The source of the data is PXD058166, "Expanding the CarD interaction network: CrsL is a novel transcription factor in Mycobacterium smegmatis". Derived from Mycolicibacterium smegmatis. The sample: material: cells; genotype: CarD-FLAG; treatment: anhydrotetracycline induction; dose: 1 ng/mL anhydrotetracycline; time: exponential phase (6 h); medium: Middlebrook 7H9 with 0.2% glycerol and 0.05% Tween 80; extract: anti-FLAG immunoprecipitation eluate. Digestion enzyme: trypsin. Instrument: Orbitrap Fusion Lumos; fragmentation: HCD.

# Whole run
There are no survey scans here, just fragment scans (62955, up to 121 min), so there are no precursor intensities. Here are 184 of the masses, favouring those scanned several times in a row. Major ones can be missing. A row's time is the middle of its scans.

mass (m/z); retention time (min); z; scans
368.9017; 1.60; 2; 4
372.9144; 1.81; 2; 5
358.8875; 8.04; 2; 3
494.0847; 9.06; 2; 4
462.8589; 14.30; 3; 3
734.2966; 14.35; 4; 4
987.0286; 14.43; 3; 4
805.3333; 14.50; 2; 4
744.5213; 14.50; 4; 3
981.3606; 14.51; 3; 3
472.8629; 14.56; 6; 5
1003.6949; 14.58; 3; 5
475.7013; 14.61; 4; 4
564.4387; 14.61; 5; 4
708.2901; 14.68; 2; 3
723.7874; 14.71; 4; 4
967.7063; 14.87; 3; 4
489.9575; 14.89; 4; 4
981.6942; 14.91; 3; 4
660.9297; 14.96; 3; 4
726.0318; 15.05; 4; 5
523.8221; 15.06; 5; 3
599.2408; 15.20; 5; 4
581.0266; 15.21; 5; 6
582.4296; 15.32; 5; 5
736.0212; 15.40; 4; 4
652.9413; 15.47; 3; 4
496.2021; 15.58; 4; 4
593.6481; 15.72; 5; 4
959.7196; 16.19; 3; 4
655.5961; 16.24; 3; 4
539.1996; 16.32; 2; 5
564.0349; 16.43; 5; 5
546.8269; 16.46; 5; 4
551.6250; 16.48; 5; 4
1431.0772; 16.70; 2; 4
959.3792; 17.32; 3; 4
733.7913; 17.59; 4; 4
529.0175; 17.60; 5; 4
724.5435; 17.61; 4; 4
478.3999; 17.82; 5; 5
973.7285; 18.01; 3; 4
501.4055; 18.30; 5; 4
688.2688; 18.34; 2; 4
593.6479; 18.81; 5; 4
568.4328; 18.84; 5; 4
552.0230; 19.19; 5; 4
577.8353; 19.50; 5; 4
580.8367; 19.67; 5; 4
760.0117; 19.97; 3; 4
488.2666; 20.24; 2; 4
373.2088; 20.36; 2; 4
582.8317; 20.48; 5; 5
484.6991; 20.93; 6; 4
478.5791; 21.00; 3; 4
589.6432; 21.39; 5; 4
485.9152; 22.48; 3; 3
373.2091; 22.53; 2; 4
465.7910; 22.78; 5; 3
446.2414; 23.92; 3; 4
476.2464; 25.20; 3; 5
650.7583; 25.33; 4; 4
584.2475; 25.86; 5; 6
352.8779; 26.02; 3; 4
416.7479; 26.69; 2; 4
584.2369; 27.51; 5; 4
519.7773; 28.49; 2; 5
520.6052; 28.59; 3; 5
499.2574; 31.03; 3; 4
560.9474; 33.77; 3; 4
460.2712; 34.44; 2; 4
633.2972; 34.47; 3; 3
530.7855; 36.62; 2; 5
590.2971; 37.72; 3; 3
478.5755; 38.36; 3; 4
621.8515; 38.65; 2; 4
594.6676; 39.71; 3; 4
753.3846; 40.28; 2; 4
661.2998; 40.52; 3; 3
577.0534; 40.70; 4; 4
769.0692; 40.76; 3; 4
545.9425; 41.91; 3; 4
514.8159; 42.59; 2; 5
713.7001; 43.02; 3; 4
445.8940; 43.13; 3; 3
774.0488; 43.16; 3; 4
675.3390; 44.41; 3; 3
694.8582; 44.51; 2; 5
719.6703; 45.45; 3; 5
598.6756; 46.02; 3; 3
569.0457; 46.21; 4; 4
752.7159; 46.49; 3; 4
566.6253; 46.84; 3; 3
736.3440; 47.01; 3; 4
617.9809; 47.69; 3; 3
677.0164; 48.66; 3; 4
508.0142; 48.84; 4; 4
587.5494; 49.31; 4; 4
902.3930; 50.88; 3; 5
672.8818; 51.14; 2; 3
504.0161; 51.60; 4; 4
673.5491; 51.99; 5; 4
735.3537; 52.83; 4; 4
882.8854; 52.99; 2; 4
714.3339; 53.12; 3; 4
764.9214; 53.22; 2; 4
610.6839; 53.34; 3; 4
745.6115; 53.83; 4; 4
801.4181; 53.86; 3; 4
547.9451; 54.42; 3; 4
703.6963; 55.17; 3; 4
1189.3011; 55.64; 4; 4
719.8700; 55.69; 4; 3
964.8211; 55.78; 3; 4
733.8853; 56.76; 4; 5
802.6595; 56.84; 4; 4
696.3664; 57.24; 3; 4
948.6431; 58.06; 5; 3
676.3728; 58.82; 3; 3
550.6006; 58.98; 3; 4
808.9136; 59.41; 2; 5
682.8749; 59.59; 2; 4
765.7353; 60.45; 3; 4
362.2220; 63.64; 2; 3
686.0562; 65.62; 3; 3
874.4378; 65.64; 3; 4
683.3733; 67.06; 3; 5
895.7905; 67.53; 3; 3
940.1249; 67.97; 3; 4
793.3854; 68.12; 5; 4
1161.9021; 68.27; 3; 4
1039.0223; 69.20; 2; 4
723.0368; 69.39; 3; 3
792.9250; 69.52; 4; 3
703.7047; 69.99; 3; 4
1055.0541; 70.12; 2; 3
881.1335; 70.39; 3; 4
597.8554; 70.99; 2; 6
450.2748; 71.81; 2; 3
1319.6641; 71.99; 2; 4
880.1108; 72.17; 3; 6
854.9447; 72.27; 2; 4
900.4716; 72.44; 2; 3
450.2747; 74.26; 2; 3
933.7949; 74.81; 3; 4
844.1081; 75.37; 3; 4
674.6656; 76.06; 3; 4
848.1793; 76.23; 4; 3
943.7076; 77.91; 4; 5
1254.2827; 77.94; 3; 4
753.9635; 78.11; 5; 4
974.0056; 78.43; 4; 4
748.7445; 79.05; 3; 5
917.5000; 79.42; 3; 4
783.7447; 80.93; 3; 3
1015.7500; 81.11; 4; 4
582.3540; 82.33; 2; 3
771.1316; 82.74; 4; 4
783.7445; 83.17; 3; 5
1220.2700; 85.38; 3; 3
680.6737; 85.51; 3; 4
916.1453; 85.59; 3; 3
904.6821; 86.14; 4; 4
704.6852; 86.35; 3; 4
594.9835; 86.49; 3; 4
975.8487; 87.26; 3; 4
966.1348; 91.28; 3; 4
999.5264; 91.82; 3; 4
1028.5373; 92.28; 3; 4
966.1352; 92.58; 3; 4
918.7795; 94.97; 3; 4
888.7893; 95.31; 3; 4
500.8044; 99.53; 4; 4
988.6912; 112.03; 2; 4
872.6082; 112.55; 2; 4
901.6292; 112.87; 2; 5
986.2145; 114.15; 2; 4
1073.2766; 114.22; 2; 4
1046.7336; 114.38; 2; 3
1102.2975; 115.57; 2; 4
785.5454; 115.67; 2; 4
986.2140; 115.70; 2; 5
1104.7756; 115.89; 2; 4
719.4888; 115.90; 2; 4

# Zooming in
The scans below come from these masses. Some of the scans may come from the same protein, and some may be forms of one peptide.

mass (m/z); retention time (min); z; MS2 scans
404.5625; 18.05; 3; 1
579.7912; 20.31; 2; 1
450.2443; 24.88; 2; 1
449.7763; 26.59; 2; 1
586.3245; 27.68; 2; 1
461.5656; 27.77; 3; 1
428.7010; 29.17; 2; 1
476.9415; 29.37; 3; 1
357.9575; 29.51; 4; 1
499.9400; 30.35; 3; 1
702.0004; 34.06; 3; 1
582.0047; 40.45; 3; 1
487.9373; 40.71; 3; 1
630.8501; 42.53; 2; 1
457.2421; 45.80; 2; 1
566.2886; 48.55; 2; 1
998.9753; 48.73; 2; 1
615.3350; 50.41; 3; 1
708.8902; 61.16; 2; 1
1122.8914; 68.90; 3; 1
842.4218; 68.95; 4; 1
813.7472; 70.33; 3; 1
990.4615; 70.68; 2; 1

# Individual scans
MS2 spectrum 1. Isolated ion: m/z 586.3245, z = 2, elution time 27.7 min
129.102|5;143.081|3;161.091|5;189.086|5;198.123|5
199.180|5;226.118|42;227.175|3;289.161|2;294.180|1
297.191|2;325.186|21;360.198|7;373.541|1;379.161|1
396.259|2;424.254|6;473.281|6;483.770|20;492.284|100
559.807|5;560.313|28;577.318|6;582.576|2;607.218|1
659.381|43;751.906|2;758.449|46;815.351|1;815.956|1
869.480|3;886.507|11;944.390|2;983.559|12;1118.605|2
Peptide: STPQVVSLANR [almost certain]
From: ATP-dependent DNA helicase UvrD2 (MSMEG_1952, A0QTT0)
Peaks accounted for:
m/z 161.091: a2
m/z 189.086: b2
m/z 198.123: int PQ-CO
m/z 226.118: int PQ
m/z 289.161: y2
m/z 325.186: int PQV
m/z 360.198: y3
m/z 424.254: int PQVV
m/z 473.281: y4
m/z 483.770: y9-NH3(2+)
m/z 492.284: y9(2+)
m/z 560.313: y5
m/z 577.318: precursor-H2O(2+)
m/z 659.381: y6
m/z 758.449: y7
m/z 869.480: y8-NH3
m/z 886.507: y8
m/z 983.559: y9

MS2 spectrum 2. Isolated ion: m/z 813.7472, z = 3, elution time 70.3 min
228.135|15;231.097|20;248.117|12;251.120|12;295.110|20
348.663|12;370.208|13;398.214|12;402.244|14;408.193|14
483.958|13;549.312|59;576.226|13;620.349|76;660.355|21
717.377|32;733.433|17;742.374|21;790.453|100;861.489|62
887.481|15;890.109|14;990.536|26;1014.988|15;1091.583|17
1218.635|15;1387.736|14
Peptide: INAQSEVYEEALTEAGIAFQVR with an M+1 precursor [highly likely]
From: ATP-dependent DNA helicase UvrD2 (MSMEG_1952, A0QTT0)
Peaks accounted for:
m/z 228.135: b2
m/z 231.097: int TE
m/z 402.244: y3
m/z 549.312: y4
m/z 620.349: y5
m/z 733.433: y6
m/z 742.374: b7
m/z 790.453: y7
m/z 861.489: y8
m/z 990.536: y9
m/z 1091.583: y10

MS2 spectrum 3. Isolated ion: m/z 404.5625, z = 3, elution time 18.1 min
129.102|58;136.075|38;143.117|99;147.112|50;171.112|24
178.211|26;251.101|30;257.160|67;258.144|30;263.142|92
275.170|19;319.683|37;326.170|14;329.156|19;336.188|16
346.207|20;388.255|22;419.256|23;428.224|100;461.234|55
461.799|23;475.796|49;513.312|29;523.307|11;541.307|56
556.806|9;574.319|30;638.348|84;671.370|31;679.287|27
Peptide: VGRDIPLDAQK [almost certain]
From: ATP-dependent DNA helicase UvrD2 (MSMEG_1952, A0QTT0)
Peaks accounted for:
m/z 129.102: a2
m/z 147.112: y1
m/z 257.160: y2-H2O
m/z 258.144: y2-NH3
m/z 275.170: y2
m/z 319.683: b6(2+)
m/z 326.170: int DIP
m/z 329.156: int GRD
m/z 336.188: y6(2+)
m/z 346.207: y3
m/z 428.224: b4
m/z 461.234: y4
m/z 513.312: a5
m/z 541.307: b5
m/z 556.806: y10(2+)
m/z 574.319: y5
m/z 671.370: y6

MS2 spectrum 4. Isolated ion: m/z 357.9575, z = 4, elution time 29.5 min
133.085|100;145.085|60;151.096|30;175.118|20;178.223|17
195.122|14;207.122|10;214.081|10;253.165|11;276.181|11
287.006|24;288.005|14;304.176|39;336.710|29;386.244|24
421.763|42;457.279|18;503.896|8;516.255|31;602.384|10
Peptide: RFPDAAVVRLER [almost certain]
From: ATP-dependent DNA helicase UvrD2 (MSMEG_1952, A0QTT0)
Peaks accounted for:
m/z 175.118: y1
m/z 276.181: a2
m/z 304.176: b2
m/z 336.710: y5(2+)
m/z 386.244: y6(2+)
m/z 421.763: y7(2+)
m/z 457.279: y8(2+)
m/z 516.255: b4

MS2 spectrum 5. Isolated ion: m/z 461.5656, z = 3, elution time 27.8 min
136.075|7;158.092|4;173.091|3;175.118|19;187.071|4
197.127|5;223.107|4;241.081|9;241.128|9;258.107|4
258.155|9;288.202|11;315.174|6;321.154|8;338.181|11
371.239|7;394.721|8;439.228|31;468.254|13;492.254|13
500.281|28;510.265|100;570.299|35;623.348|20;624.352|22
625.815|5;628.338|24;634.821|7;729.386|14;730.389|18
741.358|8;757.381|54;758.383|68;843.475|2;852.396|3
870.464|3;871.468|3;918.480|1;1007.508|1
Peptide: GGEGFFSRQEIR [almost certain]
From: ATP-dependent DNA helicase UvrD2 (MSMEG_1952, A0QTT0)
Peaks accounted for:
m/z 158.092: y1-NH3
m/z 175.118: y1
m/z 288.202: y2
m/z 394.721: y6(2+)
m/z 468.254: y7(2+)
m/z 570.299: y9(2+)
m/z 625.815: y10-H2O(2+)
m/z 634.821: y10(2+)
m/z 918.480: y7-NH3
Likely also present: TRLEQEIATYR (3+, m/z 460.58): b2 258.155, y2 338.181, b3 371.239, y3 439.228, b4 500.281, y4 510.265, y5 623.348, b5 628.338, b6 757.381, b7 870.464

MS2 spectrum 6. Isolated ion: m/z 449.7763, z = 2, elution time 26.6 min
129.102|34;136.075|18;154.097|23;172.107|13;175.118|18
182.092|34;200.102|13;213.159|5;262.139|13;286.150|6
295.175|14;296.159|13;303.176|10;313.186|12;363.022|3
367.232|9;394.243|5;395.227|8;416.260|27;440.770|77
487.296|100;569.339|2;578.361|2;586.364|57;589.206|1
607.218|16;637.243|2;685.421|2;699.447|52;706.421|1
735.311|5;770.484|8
Peptide: QALVALQR [almost certain]
From: ATP-dependent DNA helicase UvrD2 (MSMEG_1952, A0QTT0)
Peaks accounted for:
m/z 172.107: a2
m/z 175.118: y1
m/z 182.092: b2-H2O
m/z 200.102: b2
m/z 213.159: int LV
m/z 286.150: y2-NH3
m/z 295.175: b3-H2O
m/z 296.159: b3-NH3
m/z 303.176: y2
m/z 313.186: b3
m/z 394.243: b4-H2O
m/z 395.227: b4-NH3
m/z 416.260: y3
m/z 440.770: precursor-H2O(2+)
m/z 487.296: y4
m/z 569.339: y5-NH3
m/z 578.361: b6-H2O
m/z 586.364: y5
m/z 699.447: y6
m/z 706.421: b7-H2O
m/z 770.484: y7

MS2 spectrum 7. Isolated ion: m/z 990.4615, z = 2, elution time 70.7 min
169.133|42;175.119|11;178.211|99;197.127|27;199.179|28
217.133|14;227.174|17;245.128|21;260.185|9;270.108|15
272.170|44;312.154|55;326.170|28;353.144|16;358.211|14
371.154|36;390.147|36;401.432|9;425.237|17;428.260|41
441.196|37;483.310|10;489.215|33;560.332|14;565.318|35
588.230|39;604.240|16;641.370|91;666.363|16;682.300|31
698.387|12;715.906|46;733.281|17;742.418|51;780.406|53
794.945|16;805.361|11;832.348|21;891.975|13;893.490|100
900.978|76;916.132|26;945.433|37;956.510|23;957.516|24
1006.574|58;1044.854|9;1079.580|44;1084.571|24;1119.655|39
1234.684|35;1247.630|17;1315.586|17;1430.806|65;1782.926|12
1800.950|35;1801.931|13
Peptide: C[Pyro-carbamidomethyl]FVVDEYQDVTPLQQR [more likely than not]
From: ATP-dependent DNA helicase UvrD2 (MSMEG_1952, A0QTT0), if the peptide is right
Peaks accounted for:
m/z 175.119: y1
m/z 390.147: b3
m/z 489.215: b4
m/z 604.240: b5
m/z 641.370: y5
m/z 733.281: b6
m/z 742.418: y6
m/z 956.510: y8
m/z 957.516: y8 iso1
m/z 1084.571: y9
m/z 1247.630: y10

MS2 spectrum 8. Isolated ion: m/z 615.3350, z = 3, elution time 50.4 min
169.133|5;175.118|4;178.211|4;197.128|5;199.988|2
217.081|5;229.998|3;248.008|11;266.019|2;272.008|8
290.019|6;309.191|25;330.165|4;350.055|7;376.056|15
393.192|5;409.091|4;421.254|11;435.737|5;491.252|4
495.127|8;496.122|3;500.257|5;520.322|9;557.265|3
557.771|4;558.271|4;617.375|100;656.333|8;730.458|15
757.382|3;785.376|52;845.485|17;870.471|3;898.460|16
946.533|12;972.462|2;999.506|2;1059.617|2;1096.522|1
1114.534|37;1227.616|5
Peptide: AAEREVEITDLPVFVR [almost certain]
From: ATP-dependent DNA helicase UvrD2 (MSMEG_1952, A0QTT0)
Peaks accounted for:
m/z 169.133: int PV-CO
m/z 175.118: y1
m/z 197.128: int PV
m/z 217.081: int TD
m/z 309.191: y5(2+)
m/z 330.165: int ITD
m/z 393.192: b7(2+)
m/z 421.254: y3
m/z 491.252: b9-H2O(2+)
m/z 500.257: b9(2+)
m/z 520.322: y4
m/z 557.265: b5
m/z 557.771: b10(2+)
m/z 558.271: b10(2+) iso1
m/z 617.375: y5
m/z 656.333: b6
m/z 730.458: y6
m/z 757.382: a7
m/z 785.376: b7
m/z 845.485: y7
m/z 870.471: a8
m/z 898.460: b8
m/z 946.533: y8
m/z 999.506: b9
m/z 1059.617: y9
m/z 1096.522: b10-H2O
m/z 1114.534: b10
m/z 1227.616: b11

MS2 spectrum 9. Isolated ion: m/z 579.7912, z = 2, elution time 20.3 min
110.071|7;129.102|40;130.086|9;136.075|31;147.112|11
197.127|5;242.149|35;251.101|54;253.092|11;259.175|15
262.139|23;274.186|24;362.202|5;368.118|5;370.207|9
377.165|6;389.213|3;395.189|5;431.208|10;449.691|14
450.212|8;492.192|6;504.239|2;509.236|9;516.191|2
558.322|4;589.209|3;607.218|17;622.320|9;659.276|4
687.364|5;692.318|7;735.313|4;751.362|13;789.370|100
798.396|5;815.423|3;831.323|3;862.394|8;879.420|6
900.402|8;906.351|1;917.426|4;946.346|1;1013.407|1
Peptide: AGLQPSTDDVR [almost certain]
From: ATP-dependent DNA helicase UvrD2 (MSMEG_1952, A0QTT0)
Peaks accounted for:
m/z 242.149: b3
m/z 274.186: y2
m/z 370.207: b4
m/z 389.213: y3
m/z 395.189: y7(2+)
m/z 450.212: y8-H2O(2+)
m/z 504.239: y4
m/z 516.191: int PSTDD
m/z 692.318: y6
m/z 789.370: y7
m/z 900.402: y8-NH3
m/z 917.426: y8
Likely also present: DYQELM[Oxidation]NTK (2+, m/z 579.26): y1 147.112, y3 362.202, y4 509.236, y5 622.320, y6 751.362, y7 879.420

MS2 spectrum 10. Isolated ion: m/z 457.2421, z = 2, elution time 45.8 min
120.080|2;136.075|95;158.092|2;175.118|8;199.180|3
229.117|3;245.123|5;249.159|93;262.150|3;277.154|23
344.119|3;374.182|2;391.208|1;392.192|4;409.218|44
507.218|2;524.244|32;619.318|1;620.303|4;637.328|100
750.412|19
Peptide: YLLDFSR [almost certain]
From: ATP-dependent DNA helicase UvrD2 (MSMEG_1952, A0QTT0)
Peaks accounted for:
m/z 120.080: imm. F
m/z 136.075: imm. Y
m/z 158.092: y1-NH3
m/z 175.118: y1
m/z 229.117: int LD
m/z 245.123: y2-NH3
m/z 249.159: a2
m/z 262.150: y2
m/z 277.154: b2
m/z 391.208: y3-H2O
m/z 392.192: y3-NH3
m/z 409.218: y3
m/z 507.218: y4-NH3
m/z 524.244: y4
m/z 619.318: y5-H2O
m/z 620.303: y5-NH3
m/z 637.328: y5
m/z 750.412: y6

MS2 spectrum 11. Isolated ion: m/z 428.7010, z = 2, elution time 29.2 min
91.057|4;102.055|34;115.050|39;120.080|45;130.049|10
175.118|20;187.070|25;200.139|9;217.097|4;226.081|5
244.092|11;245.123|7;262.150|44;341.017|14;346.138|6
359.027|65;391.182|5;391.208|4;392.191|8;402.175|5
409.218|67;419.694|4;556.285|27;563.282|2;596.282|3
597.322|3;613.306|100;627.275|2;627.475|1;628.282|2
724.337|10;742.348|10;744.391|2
Peptide: GGEGFFSR [almost certain]
From: ATP-dependent DNA helicase UvrD2 (MSMEG_1952, A0QTT0)
Peaks accounted for:
m/z 102.055: imm. E
m/z 115.050: b2
m/z 120.080: imm. F
m/z 175.118: y1
m/z 187.070: int GE
m/z 226.081: b3-H2O
m/z 244.092: b3
m/z 245.123: y2-NH3
m/z 262.150: y2
m/z 391.182: y7-H2O(2+)
m/z 391.208: y3-H2O
m/z 392.191: y3-NH3
m/z 409.218: y3
m/z 419.694: precursor-H2O(2+)
m/z 556.285: y4
m/z 596.282: y5-NH3
m/z 613.306: y5
m/z 724.337: y6-H2O
m/z 742.348: y6

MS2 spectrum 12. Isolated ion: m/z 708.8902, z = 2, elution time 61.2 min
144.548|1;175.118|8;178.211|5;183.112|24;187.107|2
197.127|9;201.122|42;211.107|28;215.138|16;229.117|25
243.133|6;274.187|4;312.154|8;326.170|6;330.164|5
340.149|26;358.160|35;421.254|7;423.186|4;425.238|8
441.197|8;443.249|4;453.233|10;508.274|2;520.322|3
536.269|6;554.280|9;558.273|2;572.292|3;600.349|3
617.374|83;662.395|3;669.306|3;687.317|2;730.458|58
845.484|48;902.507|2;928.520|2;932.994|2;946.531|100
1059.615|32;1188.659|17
Against scan 8, the neutral mass is about 427.22 Da lighter. Recurring here: scan 8's y1, y3, y4, y5, y6, y7, y8 and y9. Shifted by that mass: scan 8's b6 to 229.117 (b2 here), b7 to 358.160 (b3 here), b9 to 572.292 (b5 here), b10 to 687.317 (b6 here).
Peptide: EVEITDLPVFVR [almost certain]
From: ATP-dependent DNA helicase UvrD2 (MSMEG_1952, A0QTT0)
Peaks accounted for:
m/z 175.118: y1
m/z 197.127: int PV
m/z 201.122: a2
m/z 211.107: b2-H2O
m/z 215.138: int IT
m/z 229.117: b2
m/z 243.133: int EI
m/z 274.187: y2
m/z 326.170: int DLP
m/z 330.164: a3
m/z 340.149: b3-H2O
m/z 358.160: b3
m/z 421.254: y3
m/z 425.238: int DLPV
m/z 443.249: int VEIT
m/z 453.233: b4-H2O
m/z 520.322: y4
m/z 554.280: b5-H2O
m/z 572.292: b5
m/z 600.349: y5-NH3
m/z 617.374: y5
m/z 669.306: b6-H2O
m/z 687.317: b6
m/z 730.458: y6
m/z 845.484: y7
m/z 928.520: y8-H2O
m/z 946.531: y8
m/z 1059.615: y9
m/z 1188.659: y10

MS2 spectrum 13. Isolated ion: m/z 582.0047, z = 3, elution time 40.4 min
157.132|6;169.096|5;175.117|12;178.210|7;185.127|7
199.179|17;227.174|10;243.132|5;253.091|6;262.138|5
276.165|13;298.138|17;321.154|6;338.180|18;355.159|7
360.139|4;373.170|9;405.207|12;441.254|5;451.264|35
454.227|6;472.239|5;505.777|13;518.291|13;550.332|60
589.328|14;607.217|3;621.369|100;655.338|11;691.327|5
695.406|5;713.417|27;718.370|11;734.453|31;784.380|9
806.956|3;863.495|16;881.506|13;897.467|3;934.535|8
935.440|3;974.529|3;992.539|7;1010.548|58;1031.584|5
Peptide: LIEKGTAPAEIAVLYR [almost certain]
From: ATP-dependent DNA helicase UvrD2 (MSMEG_1952, A0QTT0)
Peaks accounted for:
m/z 157.132: int IA-CO
m/z 169.096: int AP
m/z 175.117: y1
m/z 185.127: int IA
m/z 199.179: a2
m/z 227.174: b2
m/z 243.132: int IE
m/z 298.138: int PAE
m/z 321.154: y2-NH3
m/z 338.180: y2
m/z 441.254: b9(2+)
m/z 451.264: y3
m/z 505.777: b10(2+)
m/z 550.332: y4
m/z 589.328: b12-NH3(2+)
m/z 621.369: y5
m/z 695.406: b7-H2O
m/z 713.417: b7
m/z 734.453: y6
m/z 806.956: y15-H2O(2+)
m/z 863.495: y7
m/z 881.506: b9
m/z 934.535: y8
m/z 992.539: b10-H2O
m/z 1010.548: b10
m/z 1031.584: y9

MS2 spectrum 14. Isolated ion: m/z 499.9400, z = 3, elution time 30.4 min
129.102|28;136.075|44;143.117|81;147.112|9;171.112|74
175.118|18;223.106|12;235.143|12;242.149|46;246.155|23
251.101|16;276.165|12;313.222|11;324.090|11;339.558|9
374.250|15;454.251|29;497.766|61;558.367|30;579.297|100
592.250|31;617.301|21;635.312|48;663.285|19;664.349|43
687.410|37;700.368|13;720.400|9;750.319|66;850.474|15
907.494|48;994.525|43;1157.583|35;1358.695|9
Peptide: VAAVYSGYEALKAR [almost certain]
From: ATP-dependent DNA helicase UvrD2 (MSMEG_1952, A0QTT0)
Peaks accounted for:
m/z 136.075: imm. Y
m/z 143.117: a2
m/z 171.112: b2
m/z 175.118: y1
m/z 223.106: int YS-CO
m/z 242.149: b3
m/z 246.155: y2
m/z 251.101: int YS
m/z 313.222: int ALK
m/z 374.250: y3
m/z 454.251: y8(2+)
m/z 497.766: y9(2+)
m/z 558.367: y5
m/z 579.297: y10(2+)
m/z 664.349: y12(2+)
m/z 687.410: y6
m/z 850.474: y7
m/z 907.494: y8
m/z 994.525: y9
m/z 1157.583: y10

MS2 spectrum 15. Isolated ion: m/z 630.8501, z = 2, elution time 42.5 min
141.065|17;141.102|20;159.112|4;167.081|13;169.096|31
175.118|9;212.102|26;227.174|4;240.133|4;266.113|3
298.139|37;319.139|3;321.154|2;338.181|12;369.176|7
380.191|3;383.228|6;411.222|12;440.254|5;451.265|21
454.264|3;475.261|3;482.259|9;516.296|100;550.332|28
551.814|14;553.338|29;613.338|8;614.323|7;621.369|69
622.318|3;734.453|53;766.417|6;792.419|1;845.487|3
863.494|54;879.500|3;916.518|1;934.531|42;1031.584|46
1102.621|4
Compared with scan 13, this peptide measures about 483.31 Da lighter. Shared peaks include scan 13's y2, y3, y4, y5, y6, y7, y8 and y9.
Peptide: GTAPAEIAVLYR [almost certain]
From: ATP-dependent DNA helicase UvrD2 (MSMEG_1952, A0QTT0)
Peaks accounted for:
m/z 141.065: b2-H2O
m/z 141.102: int AP-CO
m/z 169.096: int AP
m/z 175.118: y1
m/z 212.102: b3-H2O
m/z 240.133: int APA
m/z 298.139: int PAE
m/z 321.154: y2-NH3
m/z 338.181: y2
m/z 369.176: int APAE
m/z 380.191: b5-H2O
m/z 411.222: int PAEI
m/z 451.265: y3
m/z 482.259: int PAEIA
m/z 516.296: y9(2+)
m/z 550.332: y4
m/z 551.814: y10(2+)
m/z 621.369: y5
m/z 622.318: b7-H2O
m/z 734.453: y6
m/z 792.419: b9-H2O
m/z 845.487: y7-H2O
m/z 863.494: y7
m/z 916.518: y8-H2O
m/z 934.531: y8
m/z 1031.584: y9
m/z 1102.621: y10

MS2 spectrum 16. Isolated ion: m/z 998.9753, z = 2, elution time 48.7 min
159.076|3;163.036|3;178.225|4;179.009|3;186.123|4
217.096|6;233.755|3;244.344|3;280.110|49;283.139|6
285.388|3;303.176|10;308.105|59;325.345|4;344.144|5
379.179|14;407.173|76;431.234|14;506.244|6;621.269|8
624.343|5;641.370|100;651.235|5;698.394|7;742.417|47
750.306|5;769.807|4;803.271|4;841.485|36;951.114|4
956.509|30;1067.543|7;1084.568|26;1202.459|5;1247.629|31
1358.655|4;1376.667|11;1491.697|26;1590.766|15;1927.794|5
Peptide: C[Carbamidomethyl]FVVDEYQDVTPLQQR [almost certain]
From: ATP-dependent DNA helicase UvrD2 (MSMEG_1952, A0QTT0)
Peaks accounted for:
m/z 280.110: a2
m/z 303.176: y2
m/z 308.105: b2
m/z 344.144: int VDE
m/z 379.179: a3
m/z 407.173: b3
m/z 431.234: y3
m/z 506.244: b4
m/z 621.269: b5
m/z 624.343: y5-NH3
m/z 641.370: y5
m/z 742.417: y6
m/z 750.306: b6
m/z 841.485: y7
m/z 956.509: y8
m/z 1067.543: y9-NH3
m/z 1084.568: y9
m/z 1247.629: y10
m/z 1358.655: y11-H2O
m/z 1376.667: y11
m/z 1491.697: y12
m/z 1590.766: y13

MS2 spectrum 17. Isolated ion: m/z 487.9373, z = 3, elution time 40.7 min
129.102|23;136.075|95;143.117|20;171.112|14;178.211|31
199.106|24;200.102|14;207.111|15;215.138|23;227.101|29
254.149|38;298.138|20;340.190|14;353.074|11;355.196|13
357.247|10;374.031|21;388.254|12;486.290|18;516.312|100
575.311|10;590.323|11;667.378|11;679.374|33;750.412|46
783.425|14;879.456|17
Peptide: ASLITPEAYGAAVAK [highly likely]
From: ATP-dependent DNA helicase UvrD2 (MSMEG_1952, A0QTT0)
Peaks accounted for:
m/z 129.102: y1-H2O
m/z 136.075: imm. Y
m/z 143.117: int AV-CO
m/z 171.112: int AV
m/z 199.106: int TP
m/z 200.102: int GAA
m/z 215.138: int IT
m/z 227.101: int PE
m/z 254.149: b3-H2O
m/z 298.138: int PEA
m/z 340.190: y7(2+)
m/z 388.254: y4
m/z 486.290: b5
m/z 516.312: y6
m/z 679.374: y7
m/z 750.412: y8
m/z 783.425: b8
m/z 879.456: y9

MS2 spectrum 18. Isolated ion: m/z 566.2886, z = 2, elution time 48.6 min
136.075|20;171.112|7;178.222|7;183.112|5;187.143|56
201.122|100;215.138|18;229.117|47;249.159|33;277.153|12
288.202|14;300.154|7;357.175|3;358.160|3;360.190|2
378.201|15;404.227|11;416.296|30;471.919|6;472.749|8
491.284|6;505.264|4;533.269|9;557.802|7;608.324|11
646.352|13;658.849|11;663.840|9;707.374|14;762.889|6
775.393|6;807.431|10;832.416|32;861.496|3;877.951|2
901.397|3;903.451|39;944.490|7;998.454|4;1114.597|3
Peptide: DLAGEIEWAK [almost certain]
From: ATP-dependent DNA helicase UvrD2 (MSMEG_1952, A0QTT0)
Peaks accounted for:
m/z 201.122: a2
m/z 229.117: b2
m/z 300.154: b3
m/z 357.175: b4
m/z 404.227: y3
m/z 533.269: y4
m/z 646.352: y5
m/z 775.393: y6
m/z 832.416: y7
m/z 903.451: y8
Likely also present: TIYILDEPTTGLHFEDIRK (4+, m/z 566.05): b2 215.138, b3 378.201, y3 416.296, b4 491.284, y6 807.431, y7 944.490, y9 1114.597

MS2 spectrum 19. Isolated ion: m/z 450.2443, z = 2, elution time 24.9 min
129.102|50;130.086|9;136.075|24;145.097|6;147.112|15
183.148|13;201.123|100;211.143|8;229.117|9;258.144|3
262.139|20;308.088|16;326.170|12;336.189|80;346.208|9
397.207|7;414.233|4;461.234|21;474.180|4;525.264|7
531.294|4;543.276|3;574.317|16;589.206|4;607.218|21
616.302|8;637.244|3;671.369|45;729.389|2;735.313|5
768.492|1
Against scan 3, this peptide measures about 312.19 Da lighter. Shared peaks include that scan's y1, y3, y4, y5, y6 and y6(2+). Shifted by that mass: that scan's b5 to 229.117 (b2 here).
Peptide: DIPLDAQK [almost certain]
From: ATP-dependent DNA helicase UvrD2 (MSMEG_1952, A0QTT0)
Peaks accounted for:
m/z 129.102: y1-H2O
m/z 130.086: y1-NH3
m/z 147.112: y1
m/z 183.148: int IP-CO
m/z 201.123: a2
m/z 211.143: int IP
m/z 229.117: b2
m/z 258.144: y2-NH3
m/z 326.170: b3
m/z 336.189: y6(2+)
m/z 346.208: y3
m/z 397.207: int PLDA
m/z 461.234: y4
m/z 525.264: int PLDAQ
m/z 574.317: y5
m/z 671.369: y6

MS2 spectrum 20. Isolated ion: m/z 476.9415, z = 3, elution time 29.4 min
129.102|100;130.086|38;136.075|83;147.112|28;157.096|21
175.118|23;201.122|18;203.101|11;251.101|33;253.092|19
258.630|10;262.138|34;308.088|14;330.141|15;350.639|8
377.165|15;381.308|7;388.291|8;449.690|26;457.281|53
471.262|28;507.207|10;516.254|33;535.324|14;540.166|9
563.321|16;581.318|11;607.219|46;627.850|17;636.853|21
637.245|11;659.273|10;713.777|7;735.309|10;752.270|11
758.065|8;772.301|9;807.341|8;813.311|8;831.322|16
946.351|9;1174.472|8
Same neutral mass as scan 4, in a different charge state and at about the same time. Recurring here: that scan's b4, y1 and y8(2+).
Peptide: RFPDAAVVRLER [highly likely]
From: ATP-dependent DNA helicase UvrD2 (MSMEG_1952, A0QTT0)
Peaks accounted for:
m/z 175.118: y1
m/z 258.630: b4(2+)
m/z 457.281: y8(2+)
m/z 471.262: precursor-NH3(3+)
m/z 516.254: b4
m/z 563.321: b10(2+)
m/z 627.850: b11(2+)
m/z 636.853: y11(2+)

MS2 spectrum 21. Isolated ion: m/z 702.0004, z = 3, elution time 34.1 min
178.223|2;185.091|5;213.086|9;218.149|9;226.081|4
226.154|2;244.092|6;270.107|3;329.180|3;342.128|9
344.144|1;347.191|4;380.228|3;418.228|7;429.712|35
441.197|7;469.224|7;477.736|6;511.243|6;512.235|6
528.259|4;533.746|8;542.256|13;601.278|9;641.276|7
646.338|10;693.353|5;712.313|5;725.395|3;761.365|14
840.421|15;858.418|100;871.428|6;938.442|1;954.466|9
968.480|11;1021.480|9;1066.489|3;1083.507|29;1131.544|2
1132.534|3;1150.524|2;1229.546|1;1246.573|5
Peptide: DPGPKPTFNEYPDEVAEAK [almost certain]
From: ATP-dependent DNA helicase UvrD2 (MSMEG_1952, A0QTT0)
Peaks accounted for:
m/z 185.091: a2
m/z 213.086: b2
m/z 218.149: y2
m/z 226.081: int NE-H2O
m/z 226.154: int PK
m/z 244.092: int NE
m/z 270.107: b3
m/z 329.180: y3-H2O
m/z 342.128: int PDE
m/z 344.144: int DEV
m/z 347.191: y3
m/z 380.228: int PGPK
m/z 418.228: y4
m/z 429.712: y8(2+)
m/z 441.197: int PDEV
m/z 469.224: b9-NH3(2+)
m/z 477.736: b9(2+)
m/z 511.243: y9(2+)
m/z 512.235: int PDEVA
m/z 533.746: b10-NH3(2+)
m/z 542.256: b10(2+)
m/z 641.276: int PDEVAE
m/z 646.338: y6
m/z 693.353: b7
m/z 761.365: y7
m/z 840.421: b8
m/z 858.418: y8
m/z 954.466: b9
m/z 1021.480: y9
m/z 1066.489: b10-NH3
m/z 1083.507: b10
m/z 1150.524: y10
m/z 1229.546: b11-NH3
m/z 1246.573: b11

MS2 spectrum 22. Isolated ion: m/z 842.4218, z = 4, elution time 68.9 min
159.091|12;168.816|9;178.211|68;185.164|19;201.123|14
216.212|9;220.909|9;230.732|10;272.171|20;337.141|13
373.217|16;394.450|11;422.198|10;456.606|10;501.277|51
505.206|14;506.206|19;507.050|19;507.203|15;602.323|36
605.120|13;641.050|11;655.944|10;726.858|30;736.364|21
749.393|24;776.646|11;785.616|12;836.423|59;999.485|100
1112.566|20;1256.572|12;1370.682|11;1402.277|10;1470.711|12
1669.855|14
Peptide: VLDAWLGDRDDLTVVGDANQTIYSFTGATPR [highly likely]
From: ATP-dependent DNA helicase UvrD2 (MSMEG_1952, A0QTT0)
Peaks accounted for:
m/z 159.091: imm. W
m/z 185.164: a2
m/z 201.123: int TV
m/z 272.171: y2
m/z 373.217: y3
m/z 501.277: y5
m/z 602.323: y6
m/z 726.858: b13-H2O(2+)
m/z 749.393: y7
m/z 836.423: y8
m/z 999.485: y9
m/z 1112.566: y10
m/z 1256.572: b11
m/z 1470.711: b13

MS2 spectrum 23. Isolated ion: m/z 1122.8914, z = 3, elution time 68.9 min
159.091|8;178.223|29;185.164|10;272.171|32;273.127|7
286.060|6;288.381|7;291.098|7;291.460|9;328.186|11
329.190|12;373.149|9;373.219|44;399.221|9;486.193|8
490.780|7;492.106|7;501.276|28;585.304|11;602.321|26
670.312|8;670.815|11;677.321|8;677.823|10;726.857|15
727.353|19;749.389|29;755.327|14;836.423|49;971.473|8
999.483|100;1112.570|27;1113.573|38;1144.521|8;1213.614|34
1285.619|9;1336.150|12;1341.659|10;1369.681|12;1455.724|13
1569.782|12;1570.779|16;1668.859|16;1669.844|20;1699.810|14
Same neutral mass as scan 22, at another charge and at about the same time. Shared peaks include scan 22's y2, y3, y5, y6, y7, y8, y9 and y10.
Peptide: VLDAWLGDRDDLTVVGDANQTIYSFTGATPR [almost certain]
From: ATP-dependent DNA helicase UvrD2 (MSMEG_1952, A0QTT0)
Peaks accounted for:
m/z 159.091: imm. W
m/z 185.164: a2
m/z 272.171: y2
m/z 328.186: b3
m/z 373.149: int DAW
m/z 373.219: y3
m/z 399.221: b4
m/z 501.276: y5
m/z 585.304: b5
m/z 602.321: y6
m/z 726.857: b13-H2O(2+)
m/z 727.353: b13-NH3(2+)
m/z 749.389: y7
m/z 836.423: y8
m/z 999.483: y9
m/z 1112.570: y10
m/z 1113.573: y10 iso1
m/z 1213.614: y11
m/z 1341.659: y12
m/z 1369.681: b12
m/z 1455.724: y13
m/z 1569.782: b14
m/z 1570.779: b14 iso1
m/z 1668.859: b15

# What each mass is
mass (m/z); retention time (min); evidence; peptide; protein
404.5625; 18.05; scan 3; VGRDIPLDAQK; ATP-dependent DNA helicase UvrD2 (A0QTT0)
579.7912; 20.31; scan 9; AGLQPSTDDVR; ATP-dependent DNA helicase UvrD2 (A0QTT0)
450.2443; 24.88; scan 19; DIPLDAQK; ATP-dependent DNA helicase UvrD2 (A0QTT0)
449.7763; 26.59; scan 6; QALVALQR; ATP-dependent DNA helicase UvrD2 (A0QTT0)
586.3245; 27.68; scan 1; STPQVVSLANR; ATP-dependent DNA helicase UvrD2 (A0QTT0)
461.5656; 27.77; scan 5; GGEGFFSRQEIR; ATP-dependent DNA helicase UvrD2 (A0QTT0)
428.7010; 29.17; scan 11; GGEGFFSR; ATP-dependent DNA helicase UvrD2 (A0QTT0)
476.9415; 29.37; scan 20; RFPDAAVVRLER; ATP-dependent DNA helicase UvrD2 (A0QTT0)
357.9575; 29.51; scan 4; RFPDAAVVRLER; ATP-dependent DNA helicase UvrD2 (A0QTT0)
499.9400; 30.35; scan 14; VAAVYSGYEALKAR; ATP-dependent DNA helicase UvrD2 (A0QTT0)
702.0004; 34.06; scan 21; DPGPKPTFNEYPDEVAEAK; ATP-dependent DNA helicase UvrD2 (A0QTT0)
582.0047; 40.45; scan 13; LIEKGTAPAEIAVLYR; ATP-dependent DNA helicase UvrD2 (A0QTT0)
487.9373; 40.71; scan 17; ASLITPEAYGAAVAK; ATP-dependent DNA helicase UvrD2 (A0QTT0)
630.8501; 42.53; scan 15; GTAPAEIAVLYR; ATP-dependent DNA helicase UvrD2 (A0QTT0)
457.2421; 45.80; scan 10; YLLDFSR; ATP-dependent DNA helicase UvrD2 (A0QTT0)
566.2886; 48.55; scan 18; DLAGEIEWAK; ATP-dependent DNA helicase UvrD2 (A0QTT0)
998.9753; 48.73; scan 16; C[Carbamidomethyl]FVVDEYQDVTPLQQR; ATP-dependent DNA helicase UvrD2 (A0QTT0)
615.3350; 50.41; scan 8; AAEREVEITDLPVFVR; ATP-dependent DNA helicase UvrD2 (A0QTT0)
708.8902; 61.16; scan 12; EVEITDLPVFVR; ATP-dependent DNA helicase UvrD2 (A0QTT0)
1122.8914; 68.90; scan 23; VLDAWLGDRDDLTVVGDANQTIYSFTGATPR; ATP-dependent DNA helicase UvrD2 (A0QTT0)
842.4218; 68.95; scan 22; VLDAWLGDRDDLTVVGDANQTIYSFTGATPR; ATP-dependent DNA helicase UvrD2 (A0QTT0)
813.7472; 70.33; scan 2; INAQSEVYEEALTEAGIAFQVR with an M+1 precursor; ATP-dependent DNA helicase UvrD2 (A0QTT0)
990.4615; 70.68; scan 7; C[Pyro-carbamidomethyl]FVVDEYQDVTPLQQR (uncertain); ATP-dependent DNA helicase UvrD2 (A0QTT0), if the peptide is right

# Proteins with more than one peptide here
- Scans 1, 2, 3, 4, 5, 6, 8, 9, 10, 11, 12, 13, 14, 15, 16, 17, 18, 19, 20, 21, 22 and 23: 20 peptides of ATP-dependent DNA helicase UvrD2 (MSMEG_1952, A0QTT0). These scans cover residues 144-204, 240-305, 309-319, 340-358 and 367-440 of its 716 residues. Scan 7 may belong here too.